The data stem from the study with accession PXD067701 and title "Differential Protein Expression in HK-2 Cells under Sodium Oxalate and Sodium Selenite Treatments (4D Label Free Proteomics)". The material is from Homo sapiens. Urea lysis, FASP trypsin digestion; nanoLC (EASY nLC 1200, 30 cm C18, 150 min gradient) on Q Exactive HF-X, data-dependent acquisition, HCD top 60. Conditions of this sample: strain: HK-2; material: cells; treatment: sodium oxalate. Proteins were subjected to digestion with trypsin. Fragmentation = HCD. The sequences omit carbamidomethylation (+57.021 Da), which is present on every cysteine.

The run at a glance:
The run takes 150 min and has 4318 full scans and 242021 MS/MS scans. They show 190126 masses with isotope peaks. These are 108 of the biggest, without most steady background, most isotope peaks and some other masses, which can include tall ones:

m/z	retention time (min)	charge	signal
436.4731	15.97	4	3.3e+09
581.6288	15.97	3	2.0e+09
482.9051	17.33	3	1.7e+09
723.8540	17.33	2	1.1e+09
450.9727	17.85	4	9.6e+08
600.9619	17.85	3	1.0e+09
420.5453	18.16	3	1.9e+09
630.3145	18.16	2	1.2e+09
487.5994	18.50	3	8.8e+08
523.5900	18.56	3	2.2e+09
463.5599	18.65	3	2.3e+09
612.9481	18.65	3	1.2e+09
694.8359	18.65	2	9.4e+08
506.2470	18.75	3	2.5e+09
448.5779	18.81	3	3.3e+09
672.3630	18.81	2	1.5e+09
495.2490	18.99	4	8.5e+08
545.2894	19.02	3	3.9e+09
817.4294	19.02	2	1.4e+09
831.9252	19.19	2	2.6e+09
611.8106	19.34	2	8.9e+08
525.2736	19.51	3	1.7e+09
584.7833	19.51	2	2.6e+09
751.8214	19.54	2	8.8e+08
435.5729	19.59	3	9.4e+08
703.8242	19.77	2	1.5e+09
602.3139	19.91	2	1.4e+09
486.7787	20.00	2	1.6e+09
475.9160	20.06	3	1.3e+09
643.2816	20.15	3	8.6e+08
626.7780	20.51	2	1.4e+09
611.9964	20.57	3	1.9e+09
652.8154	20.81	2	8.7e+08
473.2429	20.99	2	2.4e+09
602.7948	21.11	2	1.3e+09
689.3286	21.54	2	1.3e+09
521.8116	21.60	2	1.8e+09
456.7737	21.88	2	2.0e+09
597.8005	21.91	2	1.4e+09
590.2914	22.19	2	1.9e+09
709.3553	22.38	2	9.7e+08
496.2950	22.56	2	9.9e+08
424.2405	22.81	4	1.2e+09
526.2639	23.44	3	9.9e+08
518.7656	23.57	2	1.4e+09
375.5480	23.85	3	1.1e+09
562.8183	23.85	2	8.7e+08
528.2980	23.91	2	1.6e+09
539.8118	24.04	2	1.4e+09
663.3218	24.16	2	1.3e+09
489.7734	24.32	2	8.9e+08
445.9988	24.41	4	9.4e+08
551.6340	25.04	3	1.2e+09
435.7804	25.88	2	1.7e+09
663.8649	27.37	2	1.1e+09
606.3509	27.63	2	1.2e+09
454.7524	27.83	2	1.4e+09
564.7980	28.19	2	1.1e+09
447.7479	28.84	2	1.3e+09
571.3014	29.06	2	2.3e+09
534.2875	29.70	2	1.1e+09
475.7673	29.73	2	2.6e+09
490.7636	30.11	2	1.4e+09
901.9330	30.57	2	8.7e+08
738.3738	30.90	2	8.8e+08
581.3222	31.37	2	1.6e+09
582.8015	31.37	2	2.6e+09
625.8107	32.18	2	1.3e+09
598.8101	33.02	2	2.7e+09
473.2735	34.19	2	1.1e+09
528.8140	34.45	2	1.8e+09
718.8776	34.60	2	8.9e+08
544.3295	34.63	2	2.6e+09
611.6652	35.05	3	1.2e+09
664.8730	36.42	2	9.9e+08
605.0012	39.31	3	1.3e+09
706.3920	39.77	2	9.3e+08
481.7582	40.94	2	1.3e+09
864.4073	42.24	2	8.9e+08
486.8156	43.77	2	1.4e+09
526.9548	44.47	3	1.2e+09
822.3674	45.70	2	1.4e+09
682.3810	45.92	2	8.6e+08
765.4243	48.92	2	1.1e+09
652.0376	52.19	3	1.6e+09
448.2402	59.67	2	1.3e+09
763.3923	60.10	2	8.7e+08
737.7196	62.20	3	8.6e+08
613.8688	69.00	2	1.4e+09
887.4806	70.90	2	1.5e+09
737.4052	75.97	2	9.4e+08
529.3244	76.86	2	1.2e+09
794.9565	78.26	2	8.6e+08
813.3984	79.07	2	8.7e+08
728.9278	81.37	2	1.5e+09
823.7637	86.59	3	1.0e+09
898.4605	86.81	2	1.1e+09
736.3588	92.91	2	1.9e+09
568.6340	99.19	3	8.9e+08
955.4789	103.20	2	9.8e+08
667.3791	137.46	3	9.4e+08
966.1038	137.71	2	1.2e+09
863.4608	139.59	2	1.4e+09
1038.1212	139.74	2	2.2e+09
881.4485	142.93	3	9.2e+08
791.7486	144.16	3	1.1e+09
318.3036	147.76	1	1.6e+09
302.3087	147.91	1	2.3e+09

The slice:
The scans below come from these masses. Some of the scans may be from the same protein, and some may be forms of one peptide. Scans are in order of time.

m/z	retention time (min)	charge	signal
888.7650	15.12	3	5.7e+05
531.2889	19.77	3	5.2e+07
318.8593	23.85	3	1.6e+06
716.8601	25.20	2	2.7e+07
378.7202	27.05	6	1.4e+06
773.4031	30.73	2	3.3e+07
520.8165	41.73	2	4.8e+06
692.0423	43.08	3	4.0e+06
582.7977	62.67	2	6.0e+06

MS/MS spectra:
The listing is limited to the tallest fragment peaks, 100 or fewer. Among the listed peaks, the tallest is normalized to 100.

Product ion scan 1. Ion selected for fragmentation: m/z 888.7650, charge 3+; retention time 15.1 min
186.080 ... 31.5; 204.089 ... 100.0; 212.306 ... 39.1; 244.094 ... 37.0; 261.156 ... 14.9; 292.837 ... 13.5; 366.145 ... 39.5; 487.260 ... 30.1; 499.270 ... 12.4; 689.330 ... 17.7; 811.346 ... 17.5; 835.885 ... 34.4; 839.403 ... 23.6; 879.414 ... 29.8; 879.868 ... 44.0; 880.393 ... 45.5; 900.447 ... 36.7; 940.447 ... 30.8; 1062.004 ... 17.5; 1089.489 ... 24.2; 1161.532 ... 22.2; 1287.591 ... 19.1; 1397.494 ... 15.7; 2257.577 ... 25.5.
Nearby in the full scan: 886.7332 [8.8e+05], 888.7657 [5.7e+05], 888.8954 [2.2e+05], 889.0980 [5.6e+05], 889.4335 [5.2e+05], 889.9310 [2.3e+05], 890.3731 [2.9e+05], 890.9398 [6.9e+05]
Fragment assignments: 261.156 [y2 +NK], 487.260 [y4 +PE], 1287.591 [y11], 1161.532 [y20^2], 244.094 [b2 +DQ], 689.330 [b12^2], 1089.489 [b19^2]
Possible peptides:
1) DQVAEKDPTQHKEDEGEIQPENK, 60%
Protein: Shootin-1 (SHTN1, A0MZ66), if the peptide is right

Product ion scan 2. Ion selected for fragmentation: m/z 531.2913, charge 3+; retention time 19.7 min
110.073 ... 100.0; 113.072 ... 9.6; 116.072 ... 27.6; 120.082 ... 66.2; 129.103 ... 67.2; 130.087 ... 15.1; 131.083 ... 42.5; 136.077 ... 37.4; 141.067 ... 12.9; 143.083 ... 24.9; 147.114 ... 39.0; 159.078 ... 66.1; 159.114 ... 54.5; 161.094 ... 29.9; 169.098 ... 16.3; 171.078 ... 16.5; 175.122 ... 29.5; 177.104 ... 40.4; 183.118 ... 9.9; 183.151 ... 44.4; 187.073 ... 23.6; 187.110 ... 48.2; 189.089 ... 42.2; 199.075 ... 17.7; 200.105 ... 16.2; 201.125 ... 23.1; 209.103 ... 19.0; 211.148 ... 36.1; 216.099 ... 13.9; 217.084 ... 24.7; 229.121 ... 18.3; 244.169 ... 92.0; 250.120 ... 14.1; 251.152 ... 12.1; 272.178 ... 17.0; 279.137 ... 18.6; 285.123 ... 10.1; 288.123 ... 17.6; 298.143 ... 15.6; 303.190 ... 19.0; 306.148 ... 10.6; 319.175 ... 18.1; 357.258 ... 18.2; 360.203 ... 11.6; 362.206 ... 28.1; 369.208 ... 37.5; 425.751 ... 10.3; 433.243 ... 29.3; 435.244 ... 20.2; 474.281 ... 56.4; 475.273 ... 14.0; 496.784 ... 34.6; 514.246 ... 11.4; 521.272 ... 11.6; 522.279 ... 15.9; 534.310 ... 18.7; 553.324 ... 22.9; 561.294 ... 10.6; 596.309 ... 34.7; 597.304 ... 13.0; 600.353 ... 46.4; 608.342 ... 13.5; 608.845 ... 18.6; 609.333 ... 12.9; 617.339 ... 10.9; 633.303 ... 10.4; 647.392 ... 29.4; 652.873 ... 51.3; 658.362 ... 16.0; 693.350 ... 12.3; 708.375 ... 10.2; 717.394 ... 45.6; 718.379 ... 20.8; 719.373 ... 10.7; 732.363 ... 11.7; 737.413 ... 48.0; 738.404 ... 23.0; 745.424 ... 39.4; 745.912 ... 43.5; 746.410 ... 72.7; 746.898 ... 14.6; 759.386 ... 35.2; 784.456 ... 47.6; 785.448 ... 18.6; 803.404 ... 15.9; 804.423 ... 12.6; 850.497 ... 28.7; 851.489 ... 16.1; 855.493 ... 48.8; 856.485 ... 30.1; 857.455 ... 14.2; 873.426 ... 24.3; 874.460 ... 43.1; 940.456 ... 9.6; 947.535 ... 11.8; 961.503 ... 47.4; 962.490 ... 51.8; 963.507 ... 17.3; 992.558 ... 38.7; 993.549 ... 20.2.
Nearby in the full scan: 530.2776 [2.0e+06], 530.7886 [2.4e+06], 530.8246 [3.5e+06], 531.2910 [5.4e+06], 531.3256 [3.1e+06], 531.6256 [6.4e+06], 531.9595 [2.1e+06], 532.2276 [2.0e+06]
Fragment assignments: 279.137 [y2 +PY], 435.244 [y3 +R], 534.310 [y4 +V], 647.392 [y5 +L], 784.456 [y6 +H], 855.493 [y7 +A], 992.558 [y8 +H], 496.784 [y8^2], 553.324 [y9^2 +I], 652.873 [y11^2 +AQ], 717.394 [y12^2 +E], 745.912 [y13^2 +G], 159.078 [b2 +TG], 288.123 [b3 +E], 608.845 [y10-NH3^2], 141.067 [b2-H2O], 131.083 [a2], 110.073 [imm H], 136.077 [imm Y], 746.410 [y13^2+i]
Possible peptides:
1) TGEAQIHAHLVRPY, 99%
Protein: GDP-fucose protein O-fucosyltransferase 1 (POFUT1, Q9H488)

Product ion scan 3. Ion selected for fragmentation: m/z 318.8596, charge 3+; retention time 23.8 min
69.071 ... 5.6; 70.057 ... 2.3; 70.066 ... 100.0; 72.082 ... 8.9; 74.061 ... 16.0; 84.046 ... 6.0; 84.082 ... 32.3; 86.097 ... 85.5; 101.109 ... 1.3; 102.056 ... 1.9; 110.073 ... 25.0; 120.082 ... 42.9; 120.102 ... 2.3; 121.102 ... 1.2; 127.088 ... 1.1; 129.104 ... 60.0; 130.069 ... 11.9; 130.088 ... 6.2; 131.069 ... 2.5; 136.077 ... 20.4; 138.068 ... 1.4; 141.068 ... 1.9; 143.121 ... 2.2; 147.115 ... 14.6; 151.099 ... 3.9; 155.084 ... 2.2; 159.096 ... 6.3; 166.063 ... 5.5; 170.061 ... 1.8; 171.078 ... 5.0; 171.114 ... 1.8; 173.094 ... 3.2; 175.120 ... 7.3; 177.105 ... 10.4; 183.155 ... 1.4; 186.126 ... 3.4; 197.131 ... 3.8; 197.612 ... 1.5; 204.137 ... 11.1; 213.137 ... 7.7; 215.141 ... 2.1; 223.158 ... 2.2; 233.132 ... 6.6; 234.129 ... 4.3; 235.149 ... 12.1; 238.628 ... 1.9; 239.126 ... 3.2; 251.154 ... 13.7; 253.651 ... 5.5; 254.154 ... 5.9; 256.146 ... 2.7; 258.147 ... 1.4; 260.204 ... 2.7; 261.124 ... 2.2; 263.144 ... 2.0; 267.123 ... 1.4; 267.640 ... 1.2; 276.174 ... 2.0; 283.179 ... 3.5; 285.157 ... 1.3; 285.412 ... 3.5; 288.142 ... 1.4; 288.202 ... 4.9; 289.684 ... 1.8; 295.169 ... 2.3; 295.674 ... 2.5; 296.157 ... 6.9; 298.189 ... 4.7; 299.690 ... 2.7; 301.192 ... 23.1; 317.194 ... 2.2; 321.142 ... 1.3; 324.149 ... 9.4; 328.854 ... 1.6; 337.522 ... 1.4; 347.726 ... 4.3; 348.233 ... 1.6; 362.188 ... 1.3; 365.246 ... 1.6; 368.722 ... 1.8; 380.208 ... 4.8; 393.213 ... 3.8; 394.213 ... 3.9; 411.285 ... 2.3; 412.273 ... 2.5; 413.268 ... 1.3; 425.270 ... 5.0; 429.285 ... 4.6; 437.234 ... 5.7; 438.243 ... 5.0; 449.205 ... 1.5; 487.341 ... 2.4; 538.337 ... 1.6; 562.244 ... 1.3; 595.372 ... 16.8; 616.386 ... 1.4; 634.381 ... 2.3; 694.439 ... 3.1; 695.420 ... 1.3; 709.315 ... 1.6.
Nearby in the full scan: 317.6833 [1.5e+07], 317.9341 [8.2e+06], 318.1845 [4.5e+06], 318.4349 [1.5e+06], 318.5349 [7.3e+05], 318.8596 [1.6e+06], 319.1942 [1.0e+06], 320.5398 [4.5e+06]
Fragment assignments: 175.120 [y1 +R], 288.202 [y2 +L], 425.270 [y3 +H], 213.137 [y3^2], 538.337 [y4 +I], 595.372 [y5 +G], 298.189 [y5^2], 694.439 [y6 +V], 347.726 [y6^2], 261.124 [b2 +PY], 233.132 [a2], 171.114 [int(GI)], 70.066 [imm P], 72.082 [imm V], 86.097 [imm L/I], 110.073 [imm H], 136.077 [imm Y]
Possible peptides:
1) PYVGIHLR, 45%
Protein: GDP-fucose protein O-fucosyltransferase 1 (POFUT1, Q9H488), if the peptide is right

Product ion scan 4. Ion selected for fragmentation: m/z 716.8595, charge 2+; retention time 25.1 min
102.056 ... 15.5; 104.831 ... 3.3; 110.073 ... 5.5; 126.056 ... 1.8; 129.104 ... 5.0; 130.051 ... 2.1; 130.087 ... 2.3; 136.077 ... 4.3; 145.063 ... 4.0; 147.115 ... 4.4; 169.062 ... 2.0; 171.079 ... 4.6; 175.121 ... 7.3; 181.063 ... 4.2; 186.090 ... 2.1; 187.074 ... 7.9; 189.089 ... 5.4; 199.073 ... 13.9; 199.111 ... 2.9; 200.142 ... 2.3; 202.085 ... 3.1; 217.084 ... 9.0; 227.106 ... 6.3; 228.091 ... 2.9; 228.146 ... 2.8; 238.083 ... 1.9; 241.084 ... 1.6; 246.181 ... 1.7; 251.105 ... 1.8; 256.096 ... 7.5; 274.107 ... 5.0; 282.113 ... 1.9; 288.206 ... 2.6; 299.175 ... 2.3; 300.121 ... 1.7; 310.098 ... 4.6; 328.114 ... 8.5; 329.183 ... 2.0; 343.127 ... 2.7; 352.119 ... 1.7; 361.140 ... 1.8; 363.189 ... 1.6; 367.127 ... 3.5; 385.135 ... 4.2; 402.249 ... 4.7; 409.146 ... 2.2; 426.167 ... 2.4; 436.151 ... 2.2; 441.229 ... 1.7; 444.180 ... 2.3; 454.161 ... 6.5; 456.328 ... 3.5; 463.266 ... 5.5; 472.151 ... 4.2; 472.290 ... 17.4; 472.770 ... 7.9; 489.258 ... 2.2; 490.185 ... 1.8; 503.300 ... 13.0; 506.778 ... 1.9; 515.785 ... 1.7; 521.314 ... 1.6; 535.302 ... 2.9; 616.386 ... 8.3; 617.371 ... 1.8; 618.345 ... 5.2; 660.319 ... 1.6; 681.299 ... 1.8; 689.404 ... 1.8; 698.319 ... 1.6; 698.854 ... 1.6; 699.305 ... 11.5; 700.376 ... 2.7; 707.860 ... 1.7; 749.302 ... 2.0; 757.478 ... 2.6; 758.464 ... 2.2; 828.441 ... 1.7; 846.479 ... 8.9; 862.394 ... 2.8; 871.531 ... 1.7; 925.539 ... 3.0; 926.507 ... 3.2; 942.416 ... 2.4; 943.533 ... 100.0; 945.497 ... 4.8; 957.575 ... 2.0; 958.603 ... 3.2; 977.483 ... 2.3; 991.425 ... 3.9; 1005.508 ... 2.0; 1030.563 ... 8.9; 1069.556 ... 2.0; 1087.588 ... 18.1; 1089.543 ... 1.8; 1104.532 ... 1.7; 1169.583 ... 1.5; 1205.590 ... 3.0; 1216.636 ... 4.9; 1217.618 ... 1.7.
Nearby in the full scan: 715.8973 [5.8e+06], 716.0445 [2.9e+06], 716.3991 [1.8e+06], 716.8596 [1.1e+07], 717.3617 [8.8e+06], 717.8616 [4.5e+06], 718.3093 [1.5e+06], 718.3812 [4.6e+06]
Fragment assignments: 175.121 [y1 +R], 288.206 [y2 +L], 402.249 [y3 +N], 503.300 [y4 +T], 616.386 [y5 +L], 846.479 [y7 +ET], 943.533 [y8 +P], 1030.563 [y9 +S], 515.785 [y9^2], 1087.588 [y10 +G], 1216.636 [y11 +E], 217.084 [b2 +ES], 490.185 [b5 +EGS], 926.507 [y8-NH3], 463.266 [y8-H2O^2], 506.778 [y9-H2O^2], 199.073 [b2-H2O], 328.114 [b3-H2O], 385.135 [b4-H2O], 102.056 [a1], 189.089 [a2], 707.860 [precursor-H2O^2], 145.063 [int(GS)], 169.062 [int(EG-H2O)], 187.074 [int(EG)], 199.111 [int(PE-CO)], 227.106 [int(PE)], 256.096 [int(SEG-H2O)], 274.107 [int(SEG)], 329.183 [int(LTN)], 361.140 [int(SEGS)]
Possible peptides:
1) ESEGSPETLTNLR, 99%
Protein: Very-long-chain (3R)-3-hydroxyacyl-CoA dehydratase 3 (HACD3, Q9P035)

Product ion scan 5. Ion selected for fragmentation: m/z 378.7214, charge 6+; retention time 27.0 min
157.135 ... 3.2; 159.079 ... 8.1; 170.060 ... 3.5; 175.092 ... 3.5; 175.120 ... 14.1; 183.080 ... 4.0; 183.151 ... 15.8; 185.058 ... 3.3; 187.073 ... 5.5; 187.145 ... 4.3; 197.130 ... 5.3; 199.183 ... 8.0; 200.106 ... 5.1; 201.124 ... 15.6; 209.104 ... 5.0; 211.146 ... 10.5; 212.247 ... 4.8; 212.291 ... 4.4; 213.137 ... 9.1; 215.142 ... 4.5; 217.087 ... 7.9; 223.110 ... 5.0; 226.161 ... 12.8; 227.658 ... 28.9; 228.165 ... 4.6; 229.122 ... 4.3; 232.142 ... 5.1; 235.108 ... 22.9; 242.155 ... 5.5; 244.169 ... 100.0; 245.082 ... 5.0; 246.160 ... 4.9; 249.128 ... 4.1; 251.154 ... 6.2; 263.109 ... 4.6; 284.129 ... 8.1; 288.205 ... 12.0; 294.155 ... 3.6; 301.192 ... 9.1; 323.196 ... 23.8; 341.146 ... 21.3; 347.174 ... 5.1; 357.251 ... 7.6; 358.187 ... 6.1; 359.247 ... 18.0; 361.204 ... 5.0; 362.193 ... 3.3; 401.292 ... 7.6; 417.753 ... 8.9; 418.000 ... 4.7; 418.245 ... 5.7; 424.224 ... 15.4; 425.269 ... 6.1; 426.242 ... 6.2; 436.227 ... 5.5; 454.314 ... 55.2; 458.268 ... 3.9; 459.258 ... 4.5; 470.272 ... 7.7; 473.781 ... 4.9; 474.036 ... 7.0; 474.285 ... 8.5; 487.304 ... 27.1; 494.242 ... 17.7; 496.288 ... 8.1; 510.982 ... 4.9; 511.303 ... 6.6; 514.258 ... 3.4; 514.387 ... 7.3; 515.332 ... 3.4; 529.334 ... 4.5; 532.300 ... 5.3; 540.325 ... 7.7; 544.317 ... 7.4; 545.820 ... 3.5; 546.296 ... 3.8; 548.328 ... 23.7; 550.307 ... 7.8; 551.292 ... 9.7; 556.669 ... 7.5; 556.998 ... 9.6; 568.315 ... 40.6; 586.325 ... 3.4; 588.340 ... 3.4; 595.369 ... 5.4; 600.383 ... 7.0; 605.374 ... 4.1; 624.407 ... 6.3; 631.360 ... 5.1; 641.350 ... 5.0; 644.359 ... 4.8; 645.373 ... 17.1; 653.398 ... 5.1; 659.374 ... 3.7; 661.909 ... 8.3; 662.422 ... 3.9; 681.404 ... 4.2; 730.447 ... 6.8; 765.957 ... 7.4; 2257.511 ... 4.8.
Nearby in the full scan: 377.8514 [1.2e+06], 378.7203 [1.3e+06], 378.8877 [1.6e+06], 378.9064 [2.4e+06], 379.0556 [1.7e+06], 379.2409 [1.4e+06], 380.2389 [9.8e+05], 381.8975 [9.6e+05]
Fragment assignments: 175.120 [y1 +R], 288.205 [y2 +L], 425.269 [y3 +H], 213.137 [y3^2], 595.369 [y5 +GI], 605.374 [y10^2], 661.909 [y11^2 +L], 730.447 [y12^2 +H], 487.304 [y12^3], 765.957 [y13^2 +A], 510.982 [y13^3], 556.669 [y14^3 +H], 159.079 [b2 +TG], 653.398 [y11-NH3^2], 341.146 [b4-H2O]
Possible peptides:
1) TGEAQIHAHLVRPYVGIHLR, 90%
Protein: GDP-fucose protein O-fucosyltransferase 1 (POFUT1, Q9H488)

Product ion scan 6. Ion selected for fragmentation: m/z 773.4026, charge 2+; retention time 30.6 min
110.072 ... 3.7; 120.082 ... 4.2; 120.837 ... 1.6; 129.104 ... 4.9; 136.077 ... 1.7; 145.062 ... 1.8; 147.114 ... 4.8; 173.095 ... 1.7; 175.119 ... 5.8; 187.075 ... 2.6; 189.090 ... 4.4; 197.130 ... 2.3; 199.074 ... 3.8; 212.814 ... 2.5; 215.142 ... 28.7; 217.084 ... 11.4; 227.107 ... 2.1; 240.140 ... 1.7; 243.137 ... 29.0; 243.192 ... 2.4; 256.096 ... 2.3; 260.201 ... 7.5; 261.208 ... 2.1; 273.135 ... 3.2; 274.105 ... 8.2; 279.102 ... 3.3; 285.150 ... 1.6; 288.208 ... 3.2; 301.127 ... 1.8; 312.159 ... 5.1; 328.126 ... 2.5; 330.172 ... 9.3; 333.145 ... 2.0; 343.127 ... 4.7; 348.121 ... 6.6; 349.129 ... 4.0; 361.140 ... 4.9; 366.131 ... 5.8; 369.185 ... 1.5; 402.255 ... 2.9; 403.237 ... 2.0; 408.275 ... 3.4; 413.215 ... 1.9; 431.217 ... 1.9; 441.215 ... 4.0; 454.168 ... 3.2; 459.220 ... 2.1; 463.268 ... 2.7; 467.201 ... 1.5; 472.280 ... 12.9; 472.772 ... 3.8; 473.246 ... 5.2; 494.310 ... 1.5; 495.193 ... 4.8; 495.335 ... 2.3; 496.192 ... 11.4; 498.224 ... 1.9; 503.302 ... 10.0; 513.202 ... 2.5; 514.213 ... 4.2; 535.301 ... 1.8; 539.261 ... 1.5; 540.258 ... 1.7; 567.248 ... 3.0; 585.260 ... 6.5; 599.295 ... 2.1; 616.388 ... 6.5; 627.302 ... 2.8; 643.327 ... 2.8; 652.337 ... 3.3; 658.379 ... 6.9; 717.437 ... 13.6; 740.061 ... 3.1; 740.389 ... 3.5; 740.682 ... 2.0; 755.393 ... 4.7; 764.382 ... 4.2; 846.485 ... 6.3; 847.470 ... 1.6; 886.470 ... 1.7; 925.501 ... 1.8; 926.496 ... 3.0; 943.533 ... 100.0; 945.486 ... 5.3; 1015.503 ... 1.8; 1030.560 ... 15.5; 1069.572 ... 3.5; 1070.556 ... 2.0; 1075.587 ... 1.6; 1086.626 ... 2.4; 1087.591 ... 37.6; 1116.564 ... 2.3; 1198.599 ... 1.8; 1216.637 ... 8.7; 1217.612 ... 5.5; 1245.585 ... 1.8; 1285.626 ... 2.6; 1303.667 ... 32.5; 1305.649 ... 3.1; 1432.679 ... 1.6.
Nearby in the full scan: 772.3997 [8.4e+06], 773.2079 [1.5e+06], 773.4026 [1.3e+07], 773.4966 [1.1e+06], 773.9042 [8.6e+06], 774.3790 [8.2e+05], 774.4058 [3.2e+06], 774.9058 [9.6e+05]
Against scan 4, the neutral mass is about 113.09 Da heavier. Recurring here: scan 4's y3, y4, y5, y7, y8, y9, y10 and y11. Moved by the same mass: that scan's b2 to 330.172 (b3 here).
Fragment assignments: 175.119 [y1 +R], 288.208 [y2 +L], 402.255 [y3 +N], 503.302 [y4 +T], 616.388 [y5 +L], 717.437 [y6 +T], 846.485 [y7 +E], 943.533 [y8 +P], 1030.560 [y9 +S], 1087.591 [y10 +G], 1216.637 [y11 +E], 1303.667 [y12 +S], 652.337 [y12^2], 243.137 [b2 +LE], 330.172 [b3 +S], 459.220 [b4 +E], 926.496 [y8-NH3], 463.268 [y8-H2O^2], 1069.572 [y10-H2O], 1070.556 [y10-NH3], 643.327 [y12-H2O^2], 312.159 [b3-H2O], 498.224 [b5-H2O], 585.260 [b6-H2O], 215.142 [a2], 431.217 [a4], 145.062 [int(GS)], 187.075 [int(EG)], 189.090 [int(ES-CO)], 199.074 [int(ES-H2O)], 217.084 [int(ES)], 227.107 [int(PE)], 256.096 [int(SEG-H2O)], 274.105 [int(SEG)], 361.140 [int(SEGS)]
Possible peptides:
1) LESEGSPETLTNLR, 99%
Protein: Very-long-chain (3R)-3-hydroxyacyl-CoA dehydratase 3 (HACD3, Q9P035)

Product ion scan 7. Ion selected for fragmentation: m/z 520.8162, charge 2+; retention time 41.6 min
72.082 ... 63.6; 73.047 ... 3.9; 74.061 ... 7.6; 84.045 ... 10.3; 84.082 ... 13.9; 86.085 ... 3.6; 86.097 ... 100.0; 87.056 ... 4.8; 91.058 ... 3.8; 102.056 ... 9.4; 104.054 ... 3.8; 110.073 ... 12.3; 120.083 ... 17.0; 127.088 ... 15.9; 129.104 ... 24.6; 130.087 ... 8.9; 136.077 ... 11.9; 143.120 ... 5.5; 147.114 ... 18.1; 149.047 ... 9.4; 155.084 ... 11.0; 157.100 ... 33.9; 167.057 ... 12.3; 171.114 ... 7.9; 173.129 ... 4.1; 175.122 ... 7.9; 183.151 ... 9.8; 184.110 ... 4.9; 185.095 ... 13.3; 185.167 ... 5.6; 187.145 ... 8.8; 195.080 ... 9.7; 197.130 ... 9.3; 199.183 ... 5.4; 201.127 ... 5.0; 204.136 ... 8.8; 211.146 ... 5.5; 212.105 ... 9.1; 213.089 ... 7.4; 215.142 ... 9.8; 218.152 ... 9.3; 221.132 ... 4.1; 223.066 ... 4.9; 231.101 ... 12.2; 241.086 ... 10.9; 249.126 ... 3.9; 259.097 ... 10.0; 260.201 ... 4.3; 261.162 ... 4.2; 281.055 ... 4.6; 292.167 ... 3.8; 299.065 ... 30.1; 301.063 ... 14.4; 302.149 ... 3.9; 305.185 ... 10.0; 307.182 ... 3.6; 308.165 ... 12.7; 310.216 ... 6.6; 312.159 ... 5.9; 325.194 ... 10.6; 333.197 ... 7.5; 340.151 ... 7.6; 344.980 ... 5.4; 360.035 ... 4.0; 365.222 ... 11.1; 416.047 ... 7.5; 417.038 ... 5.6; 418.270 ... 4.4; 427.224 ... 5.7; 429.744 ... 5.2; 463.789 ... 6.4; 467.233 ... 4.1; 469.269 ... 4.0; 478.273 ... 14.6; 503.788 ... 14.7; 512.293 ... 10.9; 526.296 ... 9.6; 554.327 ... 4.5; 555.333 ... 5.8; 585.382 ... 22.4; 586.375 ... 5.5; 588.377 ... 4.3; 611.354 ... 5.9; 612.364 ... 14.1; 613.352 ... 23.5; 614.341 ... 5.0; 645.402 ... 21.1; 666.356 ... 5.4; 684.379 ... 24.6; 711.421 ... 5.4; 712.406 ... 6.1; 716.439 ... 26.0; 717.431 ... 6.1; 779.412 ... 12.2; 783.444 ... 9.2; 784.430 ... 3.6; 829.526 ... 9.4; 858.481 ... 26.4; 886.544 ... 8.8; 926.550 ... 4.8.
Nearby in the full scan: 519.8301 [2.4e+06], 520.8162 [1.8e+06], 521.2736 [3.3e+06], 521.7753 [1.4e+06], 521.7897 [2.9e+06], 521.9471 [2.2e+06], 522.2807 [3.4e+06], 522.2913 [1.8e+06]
Fragment assignments: 147.114 [y1 +K], 204.136 [y2 +G], 305.185 [y3 +T], 418.270 [y4 +L], 588.377 [y6 +GL], 645.402 [y7 +G], 716.439 [y8 +A], 829.526 [y9 +L], 463.789 [y10^2 +P], 212.105 [b2 +NP], 325.194 [b3 +L], 129.104 [y1-H2O], 130.087 [y1-NH3], 195.080 [b2-NH3], 307.182 [b3-H2O], 308.165 [b3-NH3], 87.056 [a1], 184.110 [a2], 512.293 [precursor-NH3^2], 74.061 [imm T], 84.082 [imm K-NH3], 86.097 [imm L/I]
Possible peptides:
1) NPLAGGLLTGK, 99%
Protein: Aflatoxin B1 aldehyde reductase member 2 (AKR7A2, O43488) (or a close relative)

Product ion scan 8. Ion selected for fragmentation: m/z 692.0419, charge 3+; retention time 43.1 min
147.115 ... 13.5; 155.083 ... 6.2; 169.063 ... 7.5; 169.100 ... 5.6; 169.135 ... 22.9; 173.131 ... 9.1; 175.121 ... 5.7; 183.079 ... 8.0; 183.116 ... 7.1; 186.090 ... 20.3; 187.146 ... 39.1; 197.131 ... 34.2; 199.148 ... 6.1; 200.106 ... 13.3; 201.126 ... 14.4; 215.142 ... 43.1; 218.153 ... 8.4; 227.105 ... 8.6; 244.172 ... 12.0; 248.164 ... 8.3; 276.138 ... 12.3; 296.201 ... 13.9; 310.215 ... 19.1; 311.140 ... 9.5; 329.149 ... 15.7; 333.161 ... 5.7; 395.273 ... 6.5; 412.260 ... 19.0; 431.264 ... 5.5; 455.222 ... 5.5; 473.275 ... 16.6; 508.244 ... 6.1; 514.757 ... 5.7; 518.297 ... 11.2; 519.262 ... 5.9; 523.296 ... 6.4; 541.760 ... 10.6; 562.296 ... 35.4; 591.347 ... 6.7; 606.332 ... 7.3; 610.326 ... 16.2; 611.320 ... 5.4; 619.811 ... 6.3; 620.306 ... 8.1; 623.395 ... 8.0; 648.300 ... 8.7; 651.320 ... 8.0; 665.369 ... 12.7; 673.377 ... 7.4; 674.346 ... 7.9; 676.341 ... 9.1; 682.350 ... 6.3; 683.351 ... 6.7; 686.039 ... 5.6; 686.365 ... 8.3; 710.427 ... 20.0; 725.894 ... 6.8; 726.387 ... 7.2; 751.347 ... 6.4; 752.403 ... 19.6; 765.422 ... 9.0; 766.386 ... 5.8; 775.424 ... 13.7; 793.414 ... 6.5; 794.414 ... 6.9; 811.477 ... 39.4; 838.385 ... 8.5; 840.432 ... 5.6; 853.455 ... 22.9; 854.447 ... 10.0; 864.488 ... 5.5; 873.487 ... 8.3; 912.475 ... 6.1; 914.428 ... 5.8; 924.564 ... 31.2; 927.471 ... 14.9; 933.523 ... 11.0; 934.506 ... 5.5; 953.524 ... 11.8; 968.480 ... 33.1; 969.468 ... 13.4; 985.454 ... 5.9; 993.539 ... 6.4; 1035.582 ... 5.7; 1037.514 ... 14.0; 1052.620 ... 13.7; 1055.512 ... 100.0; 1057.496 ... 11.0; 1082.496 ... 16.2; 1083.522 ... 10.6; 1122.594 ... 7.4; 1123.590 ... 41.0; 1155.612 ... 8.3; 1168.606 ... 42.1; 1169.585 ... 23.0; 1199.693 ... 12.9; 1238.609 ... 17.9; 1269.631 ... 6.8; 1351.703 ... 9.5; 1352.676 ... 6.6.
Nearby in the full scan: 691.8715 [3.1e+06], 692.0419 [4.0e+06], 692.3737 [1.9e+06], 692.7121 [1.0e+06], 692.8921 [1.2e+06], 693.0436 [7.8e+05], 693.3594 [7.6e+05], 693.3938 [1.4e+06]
Fragment assignments: 147.115 [y1 +K], 248.164 [y2 +T], 473.275 [y4 +PQ], 840.432 [y7 +THE], 927.471 [y8 +S], 1123.590 [y10 +PV], 562.296 [y10^2], 1238.609 [y11 +D], 619.811 [y11^2], 1351.703 [y12 +L], 676.341 [y12^2], 725.894 [y13^2 +V], 775.424 [y14^2 +V], 873.487 [y16^2 +PV], 200.106 [b2 +QA], 329.149 [b3 +E], 455.222 [y8-H2O^2], 864.488 [y16-H2O^2], 183.079 [b2-NH3], 311.140 [b3-H2O], 508.244 [b5-NH3], 606.332 [b6-H2O], 933.523 [b9-H2O], 934.506 [b9-NH3], 686.039 [precursor-H2O^3], 686.365 [precursor-NH3^3], 296.201 [int(PVV)], 395.273 [int(PVVV)], 651.320 [int(PVSTHE)]
Possible peptides:
1) QAEPVVVLDPVSTHEPQTK, 99%
Protein: Shootin-1 (SHTN1, A0MZ66)

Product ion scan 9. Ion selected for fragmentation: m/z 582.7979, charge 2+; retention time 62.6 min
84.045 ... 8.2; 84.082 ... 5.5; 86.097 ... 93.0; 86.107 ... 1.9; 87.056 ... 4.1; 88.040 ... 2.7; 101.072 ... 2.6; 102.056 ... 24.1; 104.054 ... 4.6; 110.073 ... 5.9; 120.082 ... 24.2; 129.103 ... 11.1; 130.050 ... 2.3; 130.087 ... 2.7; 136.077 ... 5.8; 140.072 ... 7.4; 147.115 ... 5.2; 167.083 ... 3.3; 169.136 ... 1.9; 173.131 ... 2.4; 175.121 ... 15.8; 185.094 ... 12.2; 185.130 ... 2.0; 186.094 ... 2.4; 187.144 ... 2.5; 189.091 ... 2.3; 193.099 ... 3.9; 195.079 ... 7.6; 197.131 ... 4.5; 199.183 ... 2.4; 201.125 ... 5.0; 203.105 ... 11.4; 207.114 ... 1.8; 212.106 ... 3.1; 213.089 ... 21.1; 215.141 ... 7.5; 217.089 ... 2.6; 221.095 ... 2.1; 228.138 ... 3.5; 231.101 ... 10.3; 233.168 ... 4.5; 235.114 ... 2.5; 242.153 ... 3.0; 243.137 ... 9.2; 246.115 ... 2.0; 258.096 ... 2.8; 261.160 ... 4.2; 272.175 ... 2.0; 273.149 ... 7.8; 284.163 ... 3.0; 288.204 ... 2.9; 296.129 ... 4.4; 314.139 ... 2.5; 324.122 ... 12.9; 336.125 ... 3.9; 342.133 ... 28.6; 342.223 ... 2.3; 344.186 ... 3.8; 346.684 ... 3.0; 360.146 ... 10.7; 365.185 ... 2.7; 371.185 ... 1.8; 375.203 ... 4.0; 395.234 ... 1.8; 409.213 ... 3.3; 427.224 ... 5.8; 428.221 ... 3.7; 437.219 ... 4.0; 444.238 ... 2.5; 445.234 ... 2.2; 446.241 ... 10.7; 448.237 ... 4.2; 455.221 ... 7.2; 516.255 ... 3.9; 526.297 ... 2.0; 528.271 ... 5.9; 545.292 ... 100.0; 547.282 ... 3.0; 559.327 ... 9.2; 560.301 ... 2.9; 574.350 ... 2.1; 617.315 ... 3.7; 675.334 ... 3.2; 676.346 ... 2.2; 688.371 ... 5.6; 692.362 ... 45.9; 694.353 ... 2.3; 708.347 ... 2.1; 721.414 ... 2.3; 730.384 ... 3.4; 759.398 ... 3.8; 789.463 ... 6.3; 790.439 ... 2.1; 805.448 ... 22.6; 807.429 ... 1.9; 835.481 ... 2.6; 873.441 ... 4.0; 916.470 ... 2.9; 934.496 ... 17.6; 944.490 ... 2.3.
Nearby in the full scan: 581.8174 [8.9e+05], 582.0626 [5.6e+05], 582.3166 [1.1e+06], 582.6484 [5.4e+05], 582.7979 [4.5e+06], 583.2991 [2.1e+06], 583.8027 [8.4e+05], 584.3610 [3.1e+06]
Fragment assignments: 175.121 [y1 +R], 288.204 [y2 +L], 448.237 [y3 +C], 545.292 [y4 +P], 273.149 [y4^2], 692.362 [y5 +F], 346.684 [y5^2], 805.448 [y6 +L], 934.496 [y7 +E], 231.101 [b2 +ET], 360.146 [b3 +E], 528.271 [y4-NH3], 675.334 [y5-NH3], 916.470 [y7-H2O], 213.089 [b2-H2O], 342.133 [b3-H2O], 455.221 [b4-H2O], 102.056 [a1], 203.105 [a2], 215.141 [int(EL-CO)], 233.168 [int(LF-CO)], 243.137 [int(EL)], 258.096 [int(PC)], 261.160 [int(LF)], 344.186 [int(TEL)], 84.045 [imm E-H2O], 86.097 [imm L/I], 120.082 [imm F]
Possible peptides:
1) ETELFPCLR, 99%
Protein: Aflatoxin B1 aldehyde reductase member 2 (AKR7A2, O43488) (or a close relative)

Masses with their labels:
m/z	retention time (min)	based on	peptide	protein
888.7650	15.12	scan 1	DQVAEKDPTQHKEDEGEIQPENK (uncertain)	SHTN1, if the peptide is right
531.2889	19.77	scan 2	TGEAQIHAHLVRPY	POFUT1
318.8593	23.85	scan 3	PYVGIHLR (only a guess)	POFUT1, if the peptide is right
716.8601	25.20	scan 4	ESEGSPETLTNLR	HACD3
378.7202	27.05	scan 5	TGEAQIHAHLVRPYVGIHLR	POFUT1
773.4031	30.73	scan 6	LESEGSPETLTNLR	HACD3
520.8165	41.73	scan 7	NPLAGGLLTGK	AKR7A2 (or a close relative)
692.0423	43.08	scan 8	QAEPVVVLDPVSTHEPQTK	SHTN1
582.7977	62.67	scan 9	ETELFPCLR	AKR7A2 (or a close relative)

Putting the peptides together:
- Scans 2 and 5: 2 peptides of GDP-fucose protein O-fucosyltransferase 1 (POFUT1, Q9H488). These scans cover residues 221-240 of its 388 residues. Scan 3 may belong here too.
- Scans 4 and 6: 2 peptides of Very-long-chain (3R)-3-hydroxyacyl-CoA dehydratase 3 (HACD3, Q9P035). These scans cover residues 133-146 of its 362 residues.
- Scans 7 and 9: 2 peptides of Aflatoxin B1 aldehyde reductase member 2 (AKR7A2, O43488). These scans cover residues 208-216 and 226-236 of its 359 residues. Each could also come from a close relative.